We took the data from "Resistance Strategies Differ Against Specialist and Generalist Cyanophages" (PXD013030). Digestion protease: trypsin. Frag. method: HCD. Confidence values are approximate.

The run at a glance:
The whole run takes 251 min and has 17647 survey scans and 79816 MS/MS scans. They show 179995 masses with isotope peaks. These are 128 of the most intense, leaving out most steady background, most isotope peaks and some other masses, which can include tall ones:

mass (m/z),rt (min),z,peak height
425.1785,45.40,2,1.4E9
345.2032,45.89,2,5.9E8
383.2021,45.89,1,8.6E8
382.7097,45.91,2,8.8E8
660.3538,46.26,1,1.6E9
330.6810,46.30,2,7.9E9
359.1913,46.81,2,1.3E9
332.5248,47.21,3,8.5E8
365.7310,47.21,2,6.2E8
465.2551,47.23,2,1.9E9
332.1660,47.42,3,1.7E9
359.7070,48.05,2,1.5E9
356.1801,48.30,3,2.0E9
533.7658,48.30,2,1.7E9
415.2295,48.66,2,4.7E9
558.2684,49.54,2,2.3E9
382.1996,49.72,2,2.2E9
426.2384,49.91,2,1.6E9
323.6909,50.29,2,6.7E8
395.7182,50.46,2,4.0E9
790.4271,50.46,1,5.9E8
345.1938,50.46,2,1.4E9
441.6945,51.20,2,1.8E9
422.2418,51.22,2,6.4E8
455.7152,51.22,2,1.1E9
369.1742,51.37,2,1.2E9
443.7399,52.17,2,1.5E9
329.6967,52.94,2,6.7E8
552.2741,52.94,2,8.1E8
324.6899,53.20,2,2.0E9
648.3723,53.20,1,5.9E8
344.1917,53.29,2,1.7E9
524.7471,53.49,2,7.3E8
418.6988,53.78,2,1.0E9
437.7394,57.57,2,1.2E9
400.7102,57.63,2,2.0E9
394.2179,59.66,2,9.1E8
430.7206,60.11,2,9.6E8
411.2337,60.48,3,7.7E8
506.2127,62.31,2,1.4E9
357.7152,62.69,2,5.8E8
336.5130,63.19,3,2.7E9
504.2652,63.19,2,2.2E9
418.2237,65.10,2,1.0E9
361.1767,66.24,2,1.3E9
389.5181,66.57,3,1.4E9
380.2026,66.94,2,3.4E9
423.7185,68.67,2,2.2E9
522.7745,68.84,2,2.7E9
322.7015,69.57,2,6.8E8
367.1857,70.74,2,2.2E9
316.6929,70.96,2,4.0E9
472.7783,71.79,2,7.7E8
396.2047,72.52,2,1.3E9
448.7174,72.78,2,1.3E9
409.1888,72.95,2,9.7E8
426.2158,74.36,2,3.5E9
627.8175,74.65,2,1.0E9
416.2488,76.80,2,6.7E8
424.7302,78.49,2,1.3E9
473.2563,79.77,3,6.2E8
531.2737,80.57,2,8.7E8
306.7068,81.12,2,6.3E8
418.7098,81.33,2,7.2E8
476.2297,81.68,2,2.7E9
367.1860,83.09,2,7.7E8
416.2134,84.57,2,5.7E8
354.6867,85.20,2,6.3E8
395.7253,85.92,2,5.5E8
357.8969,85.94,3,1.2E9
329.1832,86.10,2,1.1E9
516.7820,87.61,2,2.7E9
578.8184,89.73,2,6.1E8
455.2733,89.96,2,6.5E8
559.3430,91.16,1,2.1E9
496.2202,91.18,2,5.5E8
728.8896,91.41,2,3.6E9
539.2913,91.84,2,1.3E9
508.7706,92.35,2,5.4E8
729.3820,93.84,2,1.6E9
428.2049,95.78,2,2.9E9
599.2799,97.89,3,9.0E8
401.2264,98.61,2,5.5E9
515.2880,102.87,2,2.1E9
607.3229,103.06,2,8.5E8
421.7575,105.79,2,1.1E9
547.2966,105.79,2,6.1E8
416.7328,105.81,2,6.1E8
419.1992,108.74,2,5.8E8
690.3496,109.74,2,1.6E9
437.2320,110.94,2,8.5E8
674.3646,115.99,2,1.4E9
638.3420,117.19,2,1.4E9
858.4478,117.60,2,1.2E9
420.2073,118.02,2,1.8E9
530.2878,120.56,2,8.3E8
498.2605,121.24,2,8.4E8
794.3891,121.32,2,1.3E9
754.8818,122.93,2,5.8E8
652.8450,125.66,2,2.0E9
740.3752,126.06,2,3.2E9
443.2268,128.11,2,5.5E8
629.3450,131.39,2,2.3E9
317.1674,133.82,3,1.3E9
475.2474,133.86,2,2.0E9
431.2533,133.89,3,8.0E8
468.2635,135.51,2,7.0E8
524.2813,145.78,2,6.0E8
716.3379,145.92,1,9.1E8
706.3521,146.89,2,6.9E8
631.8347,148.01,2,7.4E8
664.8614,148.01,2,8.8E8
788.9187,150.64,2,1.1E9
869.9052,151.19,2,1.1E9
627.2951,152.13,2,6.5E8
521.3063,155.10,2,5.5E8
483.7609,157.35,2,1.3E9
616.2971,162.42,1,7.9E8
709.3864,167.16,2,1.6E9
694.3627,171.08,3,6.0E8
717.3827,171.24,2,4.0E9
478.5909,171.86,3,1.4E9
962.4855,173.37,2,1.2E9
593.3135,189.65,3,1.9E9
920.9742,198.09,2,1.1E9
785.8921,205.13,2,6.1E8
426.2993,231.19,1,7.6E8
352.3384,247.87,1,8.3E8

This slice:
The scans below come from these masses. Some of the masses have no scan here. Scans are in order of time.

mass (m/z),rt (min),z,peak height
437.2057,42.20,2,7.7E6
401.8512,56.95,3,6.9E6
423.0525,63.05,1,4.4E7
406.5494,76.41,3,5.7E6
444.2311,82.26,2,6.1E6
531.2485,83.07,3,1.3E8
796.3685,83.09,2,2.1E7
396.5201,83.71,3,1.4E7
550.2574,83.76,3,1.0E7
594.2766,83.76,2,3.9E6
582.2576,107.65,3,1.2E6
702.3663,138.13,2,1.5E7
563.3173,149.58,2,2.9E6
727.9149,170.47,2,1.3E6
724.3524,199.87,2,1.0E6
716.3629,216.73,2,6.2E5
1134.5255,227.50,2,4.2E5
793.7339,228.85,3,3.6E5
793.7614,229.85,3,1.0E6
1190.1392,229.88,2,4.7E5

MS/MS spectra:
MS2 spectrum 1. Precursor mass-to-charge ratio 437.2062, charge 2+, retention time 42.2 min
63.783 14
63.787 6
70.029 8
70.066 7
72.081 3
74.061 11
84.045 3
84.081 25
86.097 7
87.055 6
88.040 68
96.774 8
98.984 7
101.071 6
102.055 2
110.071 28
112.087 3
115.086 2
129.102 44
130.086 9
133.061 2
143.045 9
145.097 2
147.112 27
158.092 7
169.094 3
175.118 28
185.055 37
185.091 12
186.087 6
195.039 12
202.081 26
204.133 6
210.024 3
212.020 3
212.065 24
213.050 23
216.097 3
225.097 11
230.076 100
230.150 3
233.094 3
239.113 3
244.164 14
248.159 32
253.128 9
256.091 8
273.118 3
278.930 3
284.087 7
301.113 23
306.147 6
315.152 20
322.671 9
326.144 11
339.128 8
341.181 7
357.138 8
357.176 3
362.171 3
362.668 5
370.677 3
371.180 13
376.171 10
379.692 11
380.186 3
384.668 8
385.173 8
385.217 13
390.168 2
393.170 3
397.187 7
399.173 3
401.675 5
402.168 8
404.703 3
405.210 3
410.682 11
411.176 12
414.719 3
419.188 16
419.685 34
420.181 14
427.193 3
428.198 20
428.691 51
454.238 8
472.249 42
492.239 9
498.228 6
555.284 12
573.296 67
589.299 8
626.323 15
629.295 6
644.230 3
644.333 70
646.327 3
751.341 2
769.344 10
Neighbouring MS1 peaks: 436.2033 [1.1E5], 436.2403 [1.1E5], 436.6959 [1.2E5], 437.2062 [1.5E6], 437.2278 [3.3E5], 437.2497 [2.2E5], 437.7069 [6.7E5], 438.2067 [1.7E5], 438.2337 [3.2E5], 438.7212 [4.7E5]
Possible identities:
1. DNATSHTK: 99%
Fragment matches:
74.061	imm(T)
84.081	imm(K-NH3)
87.055	imm(N)
88.040	a(1)
110.071	imm(H)
129.102	y(1)-H2O
130.086	y(1)-NH3
147.112	y(1)
158.092	internal-NA-CO
186.087	internal-NA
202.081	a(2)
212.065	b(2)-H2O
213.050	b(2)-NH3
225.097	internal-SH
230.076	b(2)
230.150	y(2)-H2O
239.113	internal-HT
248.159	y(2)
273.118	a(3)
284.087	b(3)-NH3
301.113	b(3)
322.671	y(6)(2+)
326.144	internal-TSH
371.180	y(7)-NH3(2+)
379.692	y(7)(2+)
385.217	y(3)
427.193	internal-TSHT
428.198	precursor-H2O(2+)
428.691	precursor-NH3(2+)
454.238	y(4)-H2O
472.249	y(4)
555.284	y(5)-H2O
573.296	y(5)
626.323	y(6)-H2O
644.333	y(6)

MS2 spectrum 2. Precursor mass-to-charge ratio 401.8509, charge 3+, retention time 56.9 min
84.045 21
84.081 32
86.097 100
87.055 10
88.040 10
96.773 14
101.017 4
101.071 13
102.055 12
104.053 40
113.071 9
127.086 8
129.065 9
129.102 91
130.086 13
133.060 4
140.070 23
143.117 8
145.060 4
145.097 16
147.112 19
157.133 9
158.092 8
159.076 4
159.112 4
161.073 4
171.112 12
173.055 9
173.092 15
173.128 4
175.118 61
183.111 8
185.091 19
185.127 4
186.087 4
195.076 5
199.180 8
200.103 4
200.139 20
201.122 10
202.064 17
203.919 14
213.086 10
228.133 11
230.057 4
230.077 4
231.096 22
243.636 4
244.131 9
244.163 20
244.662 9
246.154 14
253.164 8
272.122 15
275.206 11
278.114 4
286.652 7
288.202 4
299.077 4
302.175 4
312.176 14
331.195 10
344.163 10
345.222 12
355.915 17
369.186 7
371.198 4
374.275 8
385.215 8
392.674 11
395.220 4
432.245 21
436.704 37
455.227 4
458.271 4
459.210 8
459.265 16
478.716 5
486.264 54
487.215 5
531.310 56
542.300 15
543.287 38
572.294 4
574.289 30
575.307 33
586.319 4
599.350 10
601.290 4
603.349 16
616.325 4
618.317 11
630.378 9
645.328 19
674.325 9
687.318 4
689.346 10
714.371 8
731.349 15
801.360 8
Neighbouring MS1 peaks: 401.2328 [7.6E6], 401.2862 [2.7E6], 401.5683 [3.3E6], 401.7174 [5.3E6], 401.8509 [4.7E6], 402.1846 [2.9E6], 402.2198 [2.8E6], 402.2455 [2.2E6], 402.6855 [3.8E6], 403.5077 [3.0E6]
Possible identities:
1. ETTANDLM(+15.99)HR: 99%
Fragment matches:
84.045	imm(E-H2O)
86.097	imm(L/I)
87.055	imm(N)
88.040	imm(D)
102.055	a(1)
104.053	imm(M)
158.092	y(1)-NH3
175.118	y(1)
213.086	b(2)-H2O
231.096	b(2)
286.652	y(4)(2+)
312.176	y(2)
344.163	y(5)(2+)
392.674	y(6)-NH3(2+)
436.704	y(7)(2+)
459.210	y(3)
478.716	y(8)-NH3(2+)
572.294	y(4)
687.318	y(5)
801.360	y(6)
Another precursor seems to contribute: DGVVTSPK/2 at m/z 401.72, with y(1) 147.112, b(2) 173.055, y(2) 244.163, b(3) 272.122, y(3) 331.195, y(4) 432.245, y(5) 531.310, y(6) 630.378

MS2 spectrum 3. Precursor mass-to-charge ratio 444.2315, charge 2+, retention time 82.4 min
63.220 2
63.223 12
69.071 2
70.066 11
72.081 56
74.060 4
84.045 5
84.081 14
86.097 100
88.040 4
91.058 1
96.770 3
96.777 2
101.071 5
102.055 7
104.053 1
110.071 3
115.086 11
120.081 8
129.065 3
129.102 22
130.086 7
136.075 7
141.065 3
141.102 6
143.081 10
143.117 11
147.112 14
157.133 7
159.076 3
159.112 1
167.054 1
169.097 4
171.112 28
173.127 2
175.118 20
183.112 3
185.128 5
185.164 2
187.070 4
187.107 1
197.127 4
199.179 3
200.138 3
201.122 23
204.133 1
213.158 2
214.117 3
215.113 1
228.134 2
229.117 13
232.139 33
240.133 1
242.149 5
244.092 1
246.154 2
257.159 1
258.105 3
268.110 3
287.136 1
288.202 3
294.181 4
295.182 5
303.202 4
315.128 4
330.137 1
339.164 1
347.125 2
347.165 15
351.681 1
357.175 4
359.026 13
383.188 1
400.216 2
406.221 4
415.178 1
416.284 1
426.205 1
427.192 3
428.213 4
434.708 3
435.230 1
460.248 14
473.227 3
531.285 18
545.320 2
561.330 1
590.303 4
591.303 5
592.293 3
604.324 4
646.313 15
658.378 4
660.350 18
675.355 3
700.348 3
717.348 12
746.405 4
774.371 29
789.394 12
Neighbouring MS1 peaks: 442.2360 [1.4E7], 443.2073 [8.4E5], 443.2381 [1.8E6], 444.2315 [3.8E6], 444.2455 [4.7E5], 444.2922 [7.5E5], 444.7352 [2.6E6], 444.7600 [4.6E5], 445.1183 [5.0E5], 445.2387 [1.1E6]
Possible identities:
1. LGADAIGDR: 98%
Fragment matches:
86.097	imm(L/I)
88.040	imm(D)
143.117	a(2)
171.112	b(2)
175.118	y(1)
242.149	b(3)
244.092	internal-GAD
258.105	internal-ADA
315.128	internal-GADA
330.137	y(3)-NH3
339.164	b(4)-H2O
347.165	y(3)
357.175	b(4)
400.216	a(5)
428.213	b(5)
460.248	y(4)
531.285	y(5)
646.313	y(6)
717.348	y(7)
774.371	y(8)

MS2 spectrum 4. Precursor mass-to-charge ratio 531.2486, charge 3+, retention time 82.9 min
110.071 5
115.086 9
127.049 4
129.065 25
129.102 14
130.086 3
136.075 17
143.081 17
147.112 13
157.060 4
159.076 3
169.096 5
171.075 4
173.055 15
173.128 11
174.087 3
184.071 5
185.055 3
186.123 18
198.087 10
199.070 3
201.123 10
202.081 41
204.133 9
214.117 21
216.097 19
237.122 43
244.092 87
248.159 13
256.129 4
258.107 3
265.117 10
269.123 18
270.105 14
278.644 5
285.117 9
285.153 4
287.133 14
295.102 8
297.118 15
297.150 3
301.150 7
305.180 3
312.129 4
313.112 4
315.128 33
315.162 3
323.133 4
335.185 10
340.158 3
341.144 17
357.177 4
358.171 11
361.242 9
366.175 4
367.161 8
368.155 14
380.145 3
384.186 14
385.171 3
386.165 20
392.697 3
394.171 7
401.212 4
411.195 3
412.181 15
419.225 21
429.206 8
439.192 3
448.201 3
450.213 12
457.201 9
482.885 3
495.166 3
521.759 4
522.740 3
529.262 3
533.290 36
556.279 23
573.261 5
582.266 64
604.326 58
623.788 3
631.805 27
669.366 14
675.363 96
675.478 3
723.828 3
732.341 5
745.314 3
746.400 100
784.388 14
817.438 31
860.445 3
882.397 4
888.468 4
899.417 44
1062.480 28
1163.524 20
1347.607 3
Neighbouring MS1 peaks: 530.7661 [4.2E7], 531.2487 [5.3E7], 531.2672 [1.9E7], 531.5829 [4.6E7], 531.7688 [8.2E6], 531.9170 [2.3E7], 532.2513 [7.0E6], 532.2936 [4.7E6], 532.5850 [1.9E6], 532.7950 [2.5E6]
Possible identities:
1. GASNVTYDDIHNTGK: 99%
Fragment matches:
110.071	imm(H)
129.065	b(2)
129.102	y(1)-H2O
130.086	y(1)-NH3
136.075	imm(Y)
147.112	y(1)
186.123	y(2)-H2O
198.087	b(3)-H2O
204.133	y(2)
216.097	b(3)
278.644	y(5)(2+)
301.150	internal-SNV
305.180	y(3)
312.129	b(4)-H2O
313.112	b(4)-NH3
315.162	internal-NVT
335.185	y(6)(2+)
366.175	internal-DIH
380.145	internal-TYD
384.186	y(7)-NH3(2+)
392.697	y(7)(2+)
401.212	y(4)-H2O
411.195	b(5)-H2O
412.181	b(5)-NH3
419.225	y(4)
429.206	b(5)
450.213	y(8)(2+)
495.166	internal-TYDD
522.740	y(9)-H2O(2+)
556.279	y(5)
573.261	y(10)-H2O(2+)
582.266	y(10)(2+)
631.805	y(11)(2+)
669.366	y(6)
723.828	y(13)-NH3(2+)
732.341	y(13)(2+)
784.388	y(7)
882.397	y(8)-NH3
899.417	y(8)
1062.480	y(9)
1163.524	y(10)
Another precursor seems to contribute: GDAAAAAGDLTK/2 at m/z 530.77, with b(2) 173.055, b(3) 244.092, y(2) 248.159, b(4) 315.128, y(3) 361.242, b(5) 386.165, b(6) 457.201, y(5) 533.290, y(6) 604.326, y(7) 675.363, y(8) 746.400, y(9) 817.438, y(10) 888.468

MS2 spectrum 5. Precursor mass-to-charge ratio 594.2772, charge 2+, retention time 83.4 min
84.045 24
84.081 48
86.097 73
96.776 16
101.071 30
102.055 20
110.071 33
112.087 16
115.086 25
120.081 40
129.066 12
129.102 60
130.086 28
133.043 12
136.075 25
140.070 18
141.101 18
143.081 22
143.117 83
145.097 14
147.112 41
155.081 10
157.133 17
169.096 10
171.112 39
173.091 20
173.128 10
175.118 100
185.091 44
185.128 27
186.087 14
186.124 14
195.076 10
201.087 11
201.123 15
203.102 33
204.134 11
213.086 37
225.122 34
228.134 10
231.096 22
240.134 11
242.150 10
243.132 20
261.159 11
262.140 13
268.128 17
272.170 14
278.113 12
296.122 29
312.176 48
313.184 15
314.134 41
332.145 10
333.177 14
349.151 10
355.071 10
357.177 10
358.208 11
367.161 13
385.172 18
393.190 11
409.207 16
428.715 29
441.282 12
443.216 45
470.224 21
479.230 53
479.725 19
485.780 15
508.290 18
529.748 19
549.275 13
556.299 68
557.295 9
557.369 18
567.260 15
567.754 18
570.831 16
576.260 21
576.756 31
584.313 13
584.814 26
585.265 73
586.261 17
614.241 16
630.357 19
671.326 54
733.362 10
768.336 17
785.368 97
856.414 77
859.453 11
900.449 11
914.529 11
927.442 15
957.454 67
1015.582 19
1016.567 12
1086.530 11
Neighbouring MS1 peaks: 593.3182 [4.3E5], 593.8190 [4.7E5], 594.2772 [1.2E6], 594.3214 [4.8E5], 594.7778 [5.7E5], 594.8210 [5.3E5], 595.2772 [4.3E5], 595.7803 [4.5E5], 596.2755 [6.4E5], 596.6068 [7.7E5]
Against scan 2, this peptide measures about 15.99 Da lighter. The peaks in common include that scan's b(2), y(1) and y(2). Moved by the same mass: scan 2's y(3) to 443.216, y(4) to 556.299, y(5) to 671.326, y(6) to 785.368.
Possible identities:
1. ETTANDLMHR: 99%
Fragment matches:
84.045	imm(E-H2O)
86.097	imm(L/I)
102.055	a(1)
110.071	imm(H)
112.087	imm(R-NH3)
145.097	internal-TA-CO
155.081	internal-TA-H2O
173.091	internal-TA
175.118	y(1)
186.087	internal-AN
203.102	a(2)
213.086	b(2)-H2O
231.096	b(2)
312.176	y(2)
314.134	b(3)-H2O
332.145	b(3)
385.172	b(4)-H2O
393.190	y(6)(2+)
443.216	y(3)
470.224	y(8)-H2O(2+)
479.230	y(8)(2+)
529.748	y(9)(2+)
556.299	y(4)
585.265	precursor-H2O(2+)
614.241	b(6)-H2O
671.326	y(5)
768.336	y(6)-NH3
785.368	y(6)
856.414	y(7)
957.454	y(8)

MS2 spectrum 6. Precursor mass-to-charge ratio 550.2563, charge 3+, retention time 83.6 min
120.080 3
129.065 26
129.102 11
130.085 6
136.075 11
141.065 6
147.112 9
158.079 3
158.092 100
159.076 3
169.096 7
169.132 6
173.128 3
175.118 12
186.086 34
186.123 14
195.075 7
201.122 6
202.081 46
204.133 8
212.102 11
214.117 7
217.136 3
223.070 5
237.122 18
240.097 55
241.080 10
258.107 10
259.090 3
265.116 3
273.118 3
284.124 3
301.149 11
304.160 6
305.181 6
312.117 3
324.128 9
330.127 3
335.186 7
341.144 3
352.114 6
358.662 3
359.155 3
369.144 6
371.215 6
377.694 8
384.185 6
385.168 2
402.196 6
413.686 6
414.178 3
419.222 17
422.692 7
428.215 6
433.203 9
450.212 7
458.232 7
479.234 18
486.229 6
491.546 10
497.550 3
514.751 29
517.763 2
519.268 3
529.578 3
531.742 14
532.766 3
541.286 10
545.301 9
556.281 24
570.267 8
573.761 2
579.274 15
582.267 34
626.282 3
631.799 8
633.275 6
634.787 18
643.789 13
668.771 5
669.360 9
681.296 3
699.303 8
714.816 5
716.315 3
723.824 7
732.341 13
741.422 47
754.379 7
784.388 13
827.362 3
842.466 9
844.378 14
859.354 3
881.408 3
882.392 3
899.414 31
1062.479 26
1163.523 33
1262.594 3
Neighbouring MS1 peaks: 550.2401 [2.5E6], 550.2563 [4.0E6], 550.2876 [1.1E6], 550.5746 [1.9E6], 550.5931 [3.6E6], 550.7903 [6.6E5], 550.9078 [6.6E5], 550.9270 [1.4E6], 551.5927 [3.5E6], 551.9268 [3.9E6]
Against scan 4, the neutral mass is about 57.02 Da heavier. The peaks in common include that scan's y(7), y(8), y(8)(2+), y(9), y(10), y(10)(2+), y(11)(2+) and y(13)(2+). Moved by the same mass: scan 4's b(2) to 186.086, b(3) to 273.118, b(5) to 486.229.
Possible identities:
1. (+57.02)-GASNVTYDDIHNTGK: 70%
Fragment matches:
129.102	y(1)-H2O
130.085	y(1)-NH3
136.075	imm(Y)
141.065	internal-AS-H2O
147.112	y(1)
158.092	a(2)
159.076	internal-AS
173.128	internal-VT-CO
186.086	b(2)
186.123	y(2)-H2O
201.122	internal-VT
202.081	internal-SN
204.133	y(2)
214.117	internal-NV
237.122	internal-TY-CO
265.116	internal-TY
273.118	b(3)
301.149	internal-SNV
305.181	y(3)
335.186	y(6)(2+)
384.185	y(7)-NH3(2+)
402.196	y(4)-NH3
419.222	y(4)
450.212	y(8)(2+)
458.232	a(5)
486.229	b(5)
531.742	y(9)(2+)
556.281	y(5)
582.267	y(10)(2+)
631.799	y(11)(2+)
669.360	y(6)
723.824	y(13)-NH3(2+)
732.341	y(13)(2+)
784.388	y(7)
881.408	y(8)-H2O
882.392	y(8)-NH3
899.414	y(8)
1062.479	y(9)
1163.523	y(10)
1262.594	y(11)

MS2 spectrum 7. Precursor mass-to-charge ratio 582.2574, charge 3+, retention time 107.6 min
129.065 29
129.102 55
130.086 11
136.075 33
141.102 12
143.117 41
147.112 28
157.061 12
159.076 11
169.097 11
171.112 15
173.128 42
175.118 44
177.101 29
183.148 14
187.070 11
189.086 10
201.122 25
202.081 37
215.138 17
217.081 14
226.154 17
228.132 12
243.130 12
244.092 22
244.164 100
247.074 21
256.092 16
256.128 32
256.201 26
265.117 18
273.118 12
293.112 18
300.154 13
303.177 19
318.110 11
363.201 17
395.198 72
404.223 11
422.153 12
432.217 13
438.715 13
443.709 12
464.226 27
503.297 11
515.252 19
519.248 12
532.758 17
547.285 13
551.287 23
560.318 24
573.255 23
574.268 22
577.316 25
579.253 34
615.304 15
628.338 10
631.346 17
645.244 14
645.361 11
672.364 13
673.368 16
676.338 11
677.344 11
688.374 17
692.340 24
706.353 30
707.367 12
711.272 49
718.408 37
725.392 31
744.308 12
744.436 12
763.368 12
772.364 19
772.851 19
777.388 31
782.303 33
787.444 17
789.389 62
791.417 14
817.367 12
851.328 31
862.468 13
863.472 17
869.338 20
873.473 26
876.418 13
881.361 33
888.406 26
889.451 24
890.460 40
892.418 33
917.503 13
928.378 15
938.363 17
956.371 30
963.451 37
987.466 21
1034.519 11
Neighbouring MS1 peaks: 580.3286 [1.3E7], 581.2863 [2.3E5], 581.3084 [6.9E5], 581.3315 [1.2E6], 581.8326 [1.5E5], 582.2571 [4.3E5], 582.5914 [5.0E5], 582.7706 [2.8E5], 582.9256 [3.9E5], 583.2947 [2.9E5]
Possible identities:
1. M(+31.99)RFEDASSPLM(+15.99)EQR: 85%
Fragment matches:
175.118	y(1)
303.177	y(2)
363.201	y(6)-CH4SO(2+)
395.198	y(6)(2+)
432.217	y(3)
438.715	y(7)(2+)
515.252	y(4)-CH4SO
579.253	y(4)
628.338	y(5)-CH4SO
692.340	y(5)
711.272	b(5)
725.392	y(6)-CH4SO
772.364	y(6)-NH3
782.303	b(6)
789.389	y(6)
851.328	b(7)-H2O
869.338	b(7)
876.418	y(7)
928.378	a(8)
938.363	b(8)-H2O
956.371	b(8)
963.451	y(8)

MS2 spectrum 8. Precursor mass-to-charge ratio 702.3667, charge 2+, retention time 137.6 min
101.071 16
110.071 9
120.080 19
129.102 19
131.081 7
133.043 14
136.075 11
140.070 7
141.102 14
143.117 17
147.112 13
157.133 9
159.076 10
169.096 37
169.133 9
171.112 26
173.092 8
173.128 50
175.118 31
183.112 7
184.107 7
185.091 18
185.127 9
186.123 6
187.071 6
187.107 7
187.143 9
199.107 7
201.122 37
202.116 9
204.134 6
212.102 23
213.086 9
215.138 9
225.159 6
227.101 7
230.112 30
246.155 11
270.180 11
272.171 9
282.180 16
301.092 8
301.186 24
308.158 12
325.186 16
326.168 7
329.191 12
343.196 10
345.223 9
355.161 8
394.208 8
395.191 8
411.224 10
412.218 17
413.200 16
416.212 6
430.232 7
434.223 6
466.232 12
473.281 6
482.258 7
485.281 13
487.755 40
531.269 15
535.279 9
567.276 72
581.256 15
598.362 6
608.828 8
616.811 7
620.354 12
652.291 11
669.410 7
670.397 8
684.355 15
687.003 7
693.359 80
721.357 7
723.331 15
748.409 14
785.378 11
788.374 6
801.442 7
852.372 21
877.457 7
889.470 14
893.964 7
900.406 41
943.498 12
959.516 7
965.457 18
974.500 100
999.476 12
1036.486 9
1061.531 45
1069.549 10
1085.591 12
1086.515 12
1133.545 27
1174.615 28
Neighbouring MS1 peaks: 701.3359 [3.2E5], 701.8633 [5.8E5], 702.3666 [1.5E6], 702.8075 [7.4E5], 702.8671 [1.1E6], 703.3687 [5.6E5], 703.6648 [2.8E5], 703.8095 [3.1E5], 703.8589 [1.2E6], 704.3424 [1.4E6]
Possible identities:
1. QTLSPEQFQVAR: 99%
Fragment matches:
101.071	a(1)
120.080	imm(F)
175.118	y(1)
202.116	a(2)
212.102	b(2)-H2O
213.086	b(2)-NH3
230.112	b(2)
246.155	y(2)
325.186	b(3)-H2O
326.168	b(3)-NH3
343.196	b(3)
345.223	y(3)
355.161	internal-PEQ
412.218	b(4)-H2O
413.200	b(4)-NH3
430.232	b(4)
473.281	y(4)
487.755	y(8)(2+)
531.269	y(9)(2+)
620.354	y(5)
693.359	precursor-H2O(2+)
748.409	y(6)
877.457	y(7)
974.500	y(8)
1061.531	y(9)
1174.615	y(10)

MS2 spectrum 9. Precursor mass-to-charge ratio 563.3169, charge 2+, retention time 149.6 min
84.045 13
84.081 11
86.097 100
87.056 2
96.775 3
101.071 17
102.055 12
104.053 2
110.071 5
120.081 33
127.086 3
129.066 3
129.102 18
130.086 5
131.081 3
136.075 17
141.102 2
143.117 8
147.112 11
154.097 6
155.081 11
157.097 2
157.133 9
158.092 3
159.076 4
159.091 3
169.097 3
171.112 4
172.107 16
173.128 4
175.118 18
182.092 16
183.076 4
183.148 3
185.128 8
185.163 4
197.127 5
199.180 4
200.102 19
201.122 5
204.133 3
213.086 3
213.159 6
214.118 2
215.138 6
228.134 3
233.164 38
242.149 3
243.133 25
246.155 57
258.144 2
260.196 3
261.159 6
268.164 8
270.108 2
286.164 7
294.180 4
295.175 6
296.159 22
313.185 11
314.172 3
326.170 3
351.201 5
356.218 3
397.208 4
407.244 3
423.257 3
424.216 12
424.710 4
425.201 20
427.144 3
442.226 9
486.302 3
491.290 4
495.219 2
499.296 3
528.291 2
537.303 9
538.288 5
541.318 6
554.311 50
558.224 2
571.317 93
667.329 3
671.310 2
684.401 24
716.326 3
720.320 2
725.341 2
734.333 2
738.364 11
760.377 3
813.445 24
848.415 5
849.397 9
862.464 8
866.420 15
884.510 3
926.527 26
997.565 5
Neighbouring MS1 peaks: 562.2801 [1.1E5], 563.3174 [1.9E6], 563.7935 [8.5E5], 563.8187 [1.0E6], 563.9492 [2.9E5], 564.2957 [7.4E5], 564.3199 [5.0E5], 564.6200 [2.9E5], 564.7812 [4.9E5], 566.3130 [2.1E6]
Possible identities:
1. QALEIPLDAR: 99%
Fragment matches:
84.045	imm(E-H2O)
86.097	imm(L/I)
101.071	a(1)
102.055	imm(E)
157.133	internal-AL-CO
158.092	y(1)-NH3
172.107	a(2)
175.118	y(1)
182.092	b(2)-H2O
183.076	b(2)-NH3
185.128	internal-AL
200.102	b(2)
215.138	internal-LE-CO
243.133	internal-LE
246.155	y(2)
286.164	y(5)(2+)
295.175	b(3)-H2O
296.159	b(3)-NH3
313.185	b(3)
314.172	internal-ALE
326.170	internal-PLD
356.218	internal-LEI
397.208	internal-PLDA
424.216	b(4)-H2O
425.201	b(4)-NH3
442.226	b(4)
537.303	b(5)-H2O
538.288	b(5)-NH3
554.311	precursor-H2O(2+)
571.317	y(5)
684.401	y(6)
813.445	y(7)
862.464	b(8)-H2O
926.527	y(8)
997.565	y(9)

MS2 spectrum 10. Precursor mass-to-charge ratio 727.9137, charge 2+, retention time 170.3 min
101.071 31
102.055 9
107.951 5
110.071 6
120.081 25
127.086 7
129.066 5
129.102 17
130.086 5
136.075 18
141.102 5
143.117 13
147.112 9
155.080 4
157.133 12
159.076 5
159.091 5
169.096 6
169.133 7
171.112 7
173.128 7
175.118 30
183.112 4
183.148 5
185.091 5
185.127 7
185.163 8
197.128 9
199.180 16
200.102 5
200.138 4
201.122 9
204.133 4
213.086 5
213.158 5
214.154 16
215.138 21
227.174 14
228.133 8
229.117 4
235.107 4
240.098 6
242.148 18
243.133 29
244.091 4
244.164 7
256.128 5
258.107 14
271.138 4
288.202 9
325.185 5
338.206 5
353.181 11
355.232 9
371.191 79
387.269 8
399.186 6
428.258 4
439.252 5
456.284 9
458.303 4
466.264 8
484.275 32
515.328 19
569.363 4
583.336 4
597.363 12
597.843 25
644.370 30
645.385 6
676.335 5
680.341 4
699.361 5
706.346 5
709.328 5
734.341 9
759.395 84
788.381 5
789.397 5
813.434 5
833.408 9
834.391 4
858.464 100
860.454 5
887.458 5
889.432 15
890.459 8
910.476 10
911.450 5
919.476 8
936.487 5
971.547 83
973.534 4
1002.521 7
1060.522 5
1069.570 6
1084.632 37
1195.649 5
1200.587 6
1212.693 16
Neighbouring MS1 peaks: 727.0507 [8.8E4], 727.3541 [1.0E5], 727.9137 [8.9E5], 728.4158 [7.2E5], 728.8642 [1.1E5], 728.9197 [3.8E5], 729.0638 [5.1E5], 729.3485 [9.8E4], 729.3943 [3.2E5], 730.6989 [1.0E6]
Possible identities:
1. IEQLLVDEGAVIR: 99%
Fragment matches:
101.071	imm(Q)
102.055	imm(E)
129.066	internal-GA
143.117	internal-AV-CO
171.112	internal-AV
175.118	y(1)
185.163	internal-LV-CO
199.180	internal-LL-CO
213.158	internal-LV
214.154	internal-QL-CO
215.138	a(2)
227.174	internal-LL
228.133	internal-GAV
240.098	internal-EQ-H2O
242.148	internal-QL
243.133	b(2)
258.107	internal-EQ
288.202	y(2)
353.181	b(3)-H2O
355.232	internal-QLL
371.191	b(3)
387.269	y(3)
458.303	y(4)
466.264	b(4)-H2O
484.275	b(4)
515.328	y(5)
569.363	a(5)
597.363	b(5)
597.843	y(11)-H2O(2+)
644.370	y(6)
759.395	y(7)
858.464	y(8)
971.547	y(9)
1084.632	y(10)
1212.693	y(11)

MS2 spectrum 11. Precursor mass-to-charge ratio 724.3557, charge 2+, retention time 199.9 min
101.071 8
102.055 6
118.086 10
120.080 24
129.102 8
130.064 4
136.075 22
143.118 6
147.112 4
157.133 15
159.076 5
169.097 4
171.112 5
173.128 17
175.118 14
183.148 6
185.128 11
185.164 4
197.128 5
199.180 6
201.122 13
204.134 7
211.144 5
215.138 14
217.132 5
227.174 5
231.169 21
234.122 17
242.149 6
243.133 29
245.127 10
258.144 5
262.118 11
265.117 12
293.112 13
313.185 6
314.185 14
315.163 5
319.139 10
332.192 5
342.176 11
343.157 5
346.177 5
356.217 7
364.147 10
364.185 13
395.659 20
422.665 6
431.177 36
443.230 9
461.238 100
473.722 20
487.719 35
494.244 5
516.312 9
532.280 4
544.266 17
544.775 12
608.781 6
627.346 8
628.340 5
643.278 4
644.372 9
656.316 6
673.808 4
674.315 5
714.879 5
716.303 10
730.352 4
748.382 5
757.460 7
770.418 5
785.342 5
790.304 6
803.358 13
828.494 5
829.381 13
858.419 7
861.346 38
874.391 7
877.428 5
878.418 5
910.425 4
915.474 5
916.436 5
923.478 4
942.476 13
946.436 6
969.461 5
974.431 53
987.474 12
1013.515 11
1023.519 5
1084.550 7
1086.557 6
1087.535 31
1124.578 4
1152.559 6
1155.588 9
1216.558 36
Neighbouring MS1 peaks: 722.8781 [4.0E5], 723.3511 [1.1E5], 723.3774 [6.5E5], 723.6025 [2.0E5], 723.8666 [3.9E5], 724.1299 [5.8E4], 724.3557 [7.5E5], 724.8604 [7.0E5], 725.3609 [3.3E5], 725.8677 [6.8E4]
Possible identities:
1. LAEDGGLM(+15.99)IAPPFT: 90%
Fragment matches:
102.055	y(1)-H2O
120.080	imm(F)
157.133	a(2)
185.128	b(2)
343.157	internal-DGGL
346.177	y(3)-H2O
364.185	y(3)
443.230	y(4)-H2O
461.238	y(4)
532.280	y(5)
627.346	y(6)-H2O
656.316	b(7)
785.342	b(8)-H2O
803.358	b(8)
916.436	b(9)
923.478	b(10)-CH4SO
969.461	b(10)-H2O
987.474	b(10)

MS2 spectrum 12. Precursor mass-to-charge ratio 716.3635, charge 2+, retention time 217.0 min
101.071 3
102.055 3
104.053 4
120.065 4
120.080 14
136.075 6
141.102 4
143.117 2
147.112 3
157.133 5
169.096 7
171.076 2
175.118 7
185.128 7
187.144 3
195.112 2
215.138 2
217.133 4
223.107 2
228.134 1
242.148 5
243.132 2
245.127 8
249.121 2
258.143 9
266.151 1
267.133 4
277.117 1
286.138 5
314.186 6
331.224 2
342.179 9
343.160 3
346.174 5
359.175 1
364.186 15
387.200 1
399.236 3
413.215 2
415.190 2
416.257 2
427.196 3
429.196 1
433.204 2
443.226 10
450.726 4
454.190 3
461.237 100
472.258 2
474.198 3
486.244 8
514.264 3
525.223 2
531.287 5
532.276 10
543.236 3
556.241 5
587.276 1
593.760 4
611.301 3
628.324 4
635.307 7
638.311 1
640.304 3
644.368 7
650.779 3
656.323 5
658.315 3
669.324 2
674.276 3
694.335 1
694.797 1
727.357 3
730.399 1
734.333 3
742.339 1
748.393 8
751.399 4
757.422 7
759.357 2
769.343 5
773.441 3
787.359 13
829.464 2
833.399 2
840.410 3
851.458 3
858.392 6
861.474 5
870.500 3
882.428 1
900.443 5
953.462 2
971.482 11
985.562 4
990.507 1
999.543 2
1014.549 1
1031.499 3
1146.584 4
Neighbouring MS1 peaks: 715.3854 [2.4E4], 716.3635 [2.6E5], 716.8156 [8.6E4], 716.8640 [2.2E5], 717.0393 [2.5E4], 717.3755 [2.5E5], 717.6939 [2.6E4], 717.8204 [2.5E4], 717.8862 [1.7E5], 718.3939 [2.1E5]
Against scan 11, this peptide measures about 15.98 Da lighter. Shared peaks include that scan's b(2), b(7), y(3), y(4) and y(5). Moved by the same mass: that scan's b(8) to 787.359, b(9) to 900.443, b(10) to 971.482.
Possible identities:
1. LAEDGGLMIAPPFT: 99%
Fragment matches:
102.055	y(1)-H2O
104.053	imm(M)
120.065	y(1)
120.080	imm(F)
141.102	internal-AP-CO
157.133	a(2)
169.096	internal-AP
185.128	b(2)
195.112	internal-PP
217.133	internal-PF-CO
228.134	internal-GGL
245.127	internal-PF
249.121	y(2)-H2O
266.151	internal-APP
267.133	y(2)
342.179	internal-PPF
343.160	internal-DGGL
346.174	y(3)-H2O
359.175	internal-GGLM
364.186	y(3)
413.215	internal-APPF
429.196	b(4)
443.226	y(4)-H2O
461.237	y(4)
514.264	y(5)-H2O
525.223	b(6)-H2O
532.276	y(5)
543.236	b(6)
628.324	a(7)
638.311	b(7)-H2O
656.323	b(7)
769.343	b(8)-H2O
787.359	b(8)
882.428	b(9)-H2O
900.443	b(9)
953.462	b(10)-H2O
971.482	b(10)

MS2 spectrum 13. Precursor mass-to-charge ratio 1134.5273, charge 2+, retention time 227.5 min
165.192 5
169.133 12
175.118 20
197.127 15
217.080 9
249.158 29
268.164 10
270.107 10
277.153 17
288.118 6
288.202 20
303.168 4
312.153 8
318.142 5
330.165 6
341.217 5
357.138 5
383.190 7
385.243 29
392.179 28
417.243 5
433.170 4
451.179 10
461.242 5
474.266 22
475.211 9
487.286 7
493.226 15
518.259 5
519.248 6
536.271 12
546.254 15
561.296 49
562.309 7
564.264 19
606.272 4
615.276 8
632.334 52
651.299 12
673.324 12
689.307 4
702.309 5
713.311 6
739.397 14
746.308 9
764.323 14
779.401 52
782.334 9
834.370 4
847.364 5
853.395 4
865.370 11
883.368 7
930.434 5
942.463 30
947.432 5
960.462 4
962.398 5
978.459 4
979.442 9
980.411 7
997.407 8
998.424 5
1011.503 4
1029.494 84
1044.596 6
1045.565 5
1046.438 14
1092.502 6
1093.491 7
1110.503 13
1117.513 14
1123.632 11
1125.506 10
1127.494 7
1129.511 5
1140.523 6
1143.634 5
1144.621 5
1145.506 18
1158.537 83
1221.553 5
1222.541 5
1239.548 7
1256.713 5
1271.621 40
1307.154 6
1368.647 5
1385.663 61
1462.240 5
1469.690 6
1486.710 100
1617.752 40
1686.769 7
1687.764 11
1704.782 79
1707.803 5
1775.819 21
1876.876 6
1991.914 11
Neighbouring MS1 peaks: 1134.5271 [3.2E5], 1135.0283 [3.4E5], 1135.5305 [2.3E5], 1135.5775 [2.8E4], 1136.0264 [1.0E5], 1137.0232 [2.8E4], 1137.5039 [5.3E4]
Possible identities:
1. YLDTASMTNLESYFASGELR: 99%
Fragment matches:
175.118	y(1)
217.080	internal-DT
249.158	a(2)
270.107	internal-DTA-H2O
277.153	b(2)
288.118	internal-DTA
288.202	y(2)
312.153	internal-LDT-H2O
330.165	internal-LDT
392.179	b(3)
417.243	y(3)
474.266	y(4)
475.211	b(4)-H2O
493.226	b(4)
536.271	a(5)
546.254	b(5)-H2O
561.296	y(5)
564.264	b(5)
632.334	y(6)
651.299	b(6)
764.323	b(7)-H2O
779.401	y(7)
782.334	b(7)
865.370	b(8)-H2O
942.463	y(8)
1029.494	y(9)
1092.502	b(10)-H2O
1093.491	b(10)-NH3
1110.503	b(10)
1140.523	y(10)-H2O
1158.537	y(10)
1239.548	b(11)
1271.621	y(11)
1368.647	y(12)-NH3
1385.663	y(12)
1469.690	y(13)-NH3
1486.710	y(13)
1617.752	y(14)
1686.769	y(15)-H2O
1687.764	y(15)-NH3
1704.782	y(15)
1775.819	y(16)
1876.876	y(17)

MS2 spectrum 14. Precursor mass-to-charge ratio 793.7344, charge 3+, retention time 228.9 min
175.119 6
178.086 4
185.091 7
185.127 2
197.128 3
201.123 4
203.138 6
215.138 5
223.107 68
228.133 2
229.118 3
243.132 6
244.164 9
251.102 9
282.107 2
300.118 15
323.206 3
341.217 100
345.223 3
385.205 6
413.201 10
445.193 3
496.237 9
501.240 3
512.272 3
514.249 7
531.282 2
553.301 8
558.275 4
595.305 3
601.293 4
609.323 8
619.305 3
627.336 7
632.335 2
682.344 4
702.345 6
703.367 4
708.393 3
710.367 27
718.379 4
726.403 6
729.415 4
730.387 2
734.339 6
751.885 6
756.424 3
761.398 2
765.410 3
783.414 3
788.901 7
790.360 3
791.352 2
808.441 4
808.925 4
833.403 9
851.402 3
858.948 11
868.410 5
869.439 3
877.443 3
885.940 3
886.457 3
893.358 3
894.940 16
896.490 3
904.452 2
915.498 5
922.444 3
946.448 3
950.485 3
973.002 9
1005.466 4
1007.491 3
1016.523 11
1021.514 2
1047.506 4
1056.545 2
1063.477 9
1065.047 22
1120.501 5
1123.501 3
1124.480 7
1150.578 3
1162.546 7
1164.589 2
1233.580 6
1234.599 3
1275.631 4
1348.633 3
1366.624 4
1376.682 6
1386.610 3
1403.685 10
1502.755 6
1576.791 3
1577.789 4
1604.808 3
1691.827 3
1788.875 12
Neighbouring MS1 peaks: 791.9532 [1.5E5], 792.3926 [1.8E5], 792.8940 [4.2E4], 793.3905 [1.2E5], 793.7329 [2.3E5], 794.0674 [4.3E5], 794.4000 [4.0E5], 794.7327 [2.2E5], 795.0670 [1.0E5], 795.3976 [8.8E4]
Possible identities:
1. SYPSDLTIVGIIDHWEPDPPK: 99%
Fragment matches:
185.091	internal-PS
197.128	internal-LT-H2O
201.123	internal-DL-CO
215.138	internal-LT
223.107	a(2)
229.118	internal-DL
244.164	y(2)
251.102	b(2)
282.107	internal-PSD-H2O
300.118	internal-PSD
323.206	y(3)-H2O
341.217	y(3)
413.201	internal-PSDL
514.249	internal-PSDLT
553.301	y(5)
627.336	internal-PSDLTI
682.344	y(6)
702.345	y(12)(2+)
710.367	y(19)(3+)
751.885	y(13)(2+)
808.441	y(14)(2+)
851.402	y(7)-NH3
858.948	y(15)(2+)
868.410	y(7)
877.443	b(8)
915.498	y(16)(2+)
973.002	y(17)(2+)
1005.466	y(8)
1016.523	y(18)(2+)
1056.545	y(19)-NH3(2+)
1065.047	y(19)(2+)
1120.501	y(9)
1233.580	y(10)
1403.685	y(12)
1502.755	y(13)

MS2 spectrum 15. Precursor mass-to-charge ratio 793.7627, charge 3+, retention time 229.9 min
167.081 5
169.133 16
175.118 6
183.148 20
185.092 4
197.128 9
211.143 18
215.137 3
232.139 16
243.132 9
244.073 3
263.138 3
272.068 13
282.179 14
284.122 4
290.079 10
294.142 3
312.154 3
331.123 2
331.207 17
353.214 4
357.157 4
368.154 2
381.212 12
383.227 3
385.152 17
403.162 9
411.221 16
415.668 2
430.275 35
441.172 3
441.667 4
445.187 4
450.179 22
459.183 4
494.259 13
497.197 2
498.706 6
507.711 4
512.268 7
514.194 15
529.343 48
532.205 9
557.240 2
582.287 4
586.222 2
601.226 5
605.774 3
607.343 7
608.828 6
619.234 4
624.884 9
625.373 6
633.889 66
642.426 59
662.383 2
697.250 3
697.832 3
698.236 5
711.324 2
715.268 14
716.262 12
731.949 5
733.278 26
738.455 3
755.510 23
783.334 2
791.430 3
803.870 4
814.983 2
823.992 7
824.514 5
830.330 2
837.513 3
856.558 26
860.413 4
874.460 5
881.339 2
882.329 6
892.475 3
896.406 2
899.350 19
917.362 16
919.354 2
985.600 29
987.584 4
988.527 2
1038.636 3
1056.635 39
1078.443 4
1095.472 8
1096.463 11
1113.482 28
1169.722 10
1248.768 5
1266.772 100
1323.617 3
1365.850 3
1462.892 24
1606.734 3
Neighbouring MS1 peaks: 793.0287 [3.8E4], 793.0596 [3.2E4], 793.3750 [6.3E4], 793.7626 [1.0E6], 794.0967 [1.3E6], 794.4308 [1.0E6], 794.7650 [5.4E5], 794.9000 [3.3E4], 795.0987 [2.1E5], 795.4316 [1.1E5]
Possible identities:
1. EC(+57.02)LESNPSPVPLAETLLVVVGR: 90%
Fragment matches:
167.081	internal-PS-H2O
169.133	internal-PV-CO
175.118	y(1)
183.148	internal-PL-CO
185.092	internal-PS
197.128	internal-PV
211.143	internal-PL
215.137	internal-TL
232.139	y(2)
243.132	internal-LE
272.068	b(2)-H2O
282.179	internal-PLA
290.079	b(2)
331.123	internal-ESN
331.207	y(3)
381.212	internal-PSPV
385.152	b(3)-H2O
403.162	b(3)
411.221	internal-PLAE
430.275	y(4)
512.268	internal-PLAET
514.194	b(4)-H2O
529.343	y(5)
532.205	b(4)
601.226	b(5)-H2O
607.343	internal-PVPLAE
619.234	b(5)
624.884	y(12)-H2O(2+)
625.373	y(12)-NH3(2+)
633.889	y(12)(2+)
642.426	y(6)
715.268	b(6)-H2O
731.949	y(14)(2+)
733.278	b(6)
755.510	y(7)
814.983	y(16)-H2O(2+)
823.992	y(16)(2+)
830.330	b(7)
856.558	y(8)
899.350	b(8)-H2O
917.362	b(8)
985.600	y(9)
1056.635	y(10)
1095.472	b(10)-H2O
1096.463	b(10)-NH3
1113.482	b(10)
1169.722	y(11)
1248.768	y(12)-H2O
1266.772	y(12)
1323.617	b(12)
1365.850	y(13)
1462.892	y(14)
1606.734	b(15)-H2O

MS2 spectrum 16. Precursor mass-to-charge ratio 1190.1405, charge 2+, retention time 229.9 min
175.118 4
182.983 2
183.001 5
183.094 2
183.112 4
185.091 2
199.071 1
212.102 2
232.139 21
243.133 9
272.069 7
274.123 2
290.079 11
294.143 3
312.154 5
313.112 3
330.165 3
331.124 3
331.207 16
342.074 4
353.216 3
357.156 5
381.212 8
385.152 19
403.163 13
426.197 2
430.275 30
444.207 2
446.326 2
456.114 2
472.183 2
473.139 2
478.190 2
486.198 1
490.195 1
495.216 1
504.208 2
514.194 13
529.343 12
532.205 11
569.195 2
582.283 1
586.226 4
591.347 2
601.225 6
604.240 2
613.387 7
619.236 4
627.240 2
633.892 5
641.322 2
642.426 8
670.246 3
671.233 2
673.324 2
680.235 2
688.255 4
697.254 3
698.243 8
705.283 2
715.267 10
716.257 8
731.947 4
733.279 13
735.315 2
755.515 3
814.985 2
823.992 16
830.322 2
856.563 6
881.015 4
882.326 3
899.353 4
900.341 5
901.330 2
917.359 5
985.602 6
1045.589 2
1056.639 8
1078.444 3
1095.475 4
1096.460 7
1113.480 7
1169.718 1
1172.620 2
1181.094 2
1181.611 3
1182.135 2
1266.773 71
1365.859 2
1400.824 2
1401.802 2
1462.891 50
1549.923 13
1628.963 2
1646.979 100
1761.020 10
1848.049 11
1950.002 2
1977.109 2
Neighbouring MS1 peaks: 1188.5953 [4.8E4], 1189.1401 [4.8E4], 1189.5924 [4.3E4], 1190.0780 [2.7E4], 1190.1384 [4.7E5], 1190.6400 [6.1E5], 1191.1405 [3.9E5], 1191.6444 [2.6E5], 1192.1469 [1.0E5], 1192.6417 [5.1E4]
The same neutral mass as scan 15, in a different charge state and at about the same time. Recurring here: that scan's y(9), y(10), y(11), y(12), y(12)(2+), y(14), y(14)(2+) and y(16)(2+).
Possible identities:
1. EC(+57.02)LESNPSPVPLAETLLVVVGR: 90%
Fragment matches:
175.118	y(1)
185.091	internal-PS
212.102	internal-NP
232.139	y(2)
243.133	internal-LE
272.069	b(2)-H2O
274.123	internal-C(+57.02)L
290.079	b(2)
312.154	internal-LES-H2O
313.112	internal-ESN-H2O
330.165	internal-LES
331.124	internal-ESN
331.207	y(3)
381.212	internal-PSPV
385.152	b(3)-H2O
403.163	b(3)
430.275	y(4)
444.207	internal-LESN
490.195	internal-C(+57.02)LES
504.208	a(4)
514.194	b(4)-H2O
529.343	y(5)
532.205	b(4)
591.347	internal-PSPVPL
601.225	b(5)-H2O
619.236	b(5)
633.892	y(12)(2+)
642.426	y(6)
705.283	a(6)
715.267	b(6)-H2O
716.257	b(6)-NH3
731.947	y(14)(2+)
733.279	b(6)
755.515	y(7)
814.985	y(16)-H2O(2+)
823.992	y(16)(2+)
856.563	y(8)
881.015	y(17)(2+)
899.353	b(8)-H2O
900.341	b(8)-NH3
917.359	b(8)
985.602	y(9)
1045.589	y(20)(2+)
1056.639	y(10)
1095.475	b(10)-H2O
1096.460	b(10)-NH3
1113.480	b(10)
1169.718	y(11)
1181.611	precursor-NH3(2+)
1266.773	y(12)
1462.891	y(14)
1549.923	y(15)
1628.963	y(16)-H2O
1646.979	y(16)
1761.020	y(17)
1848.049	y(18)

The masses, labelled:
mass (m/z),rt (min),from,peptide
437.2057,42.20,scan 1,DNATSHTK
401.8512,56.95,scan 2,ETTANDLM(+15.99)HR
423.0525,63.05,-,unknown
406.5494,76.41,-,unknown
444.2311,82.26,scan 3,LGADAIGDR
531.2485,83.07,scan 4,GASNVTYDDIHNTGK
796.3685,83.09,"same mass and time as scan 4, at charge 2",GASNVTYDDIHNTGK
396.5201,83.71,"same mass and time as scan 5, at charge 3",ETTANDLMHR
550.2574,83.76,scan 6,(+57.02)-GASNVTYDDIHNTGK (uncertain)
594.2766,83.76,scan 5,ETTANDLMHR
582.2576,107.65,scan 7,M(+31.99)RFEDASSPLM(+15.99)EQR
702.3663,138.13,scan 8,QTLSPEQFQVAR
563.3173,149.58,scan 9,QALEIPLDAR
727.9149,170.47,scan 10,IEQLLVDEGAVIR
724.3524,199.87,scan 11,LAEDGGLM(+15.99)IAPPFT
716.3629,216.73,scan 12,LAEDGGLMIAPPFT
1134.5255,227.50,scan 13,YLDTASMTNLESYFASGELR
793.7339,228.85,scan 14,SYPSDLTIVGIIDHWEPDPPK
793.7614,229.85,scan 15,EC(+57.02)LESNPSPVPLAETLLVVVGR
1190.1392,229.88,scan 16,EC(+57.02)LESNPSPVPLAETLLVVVGR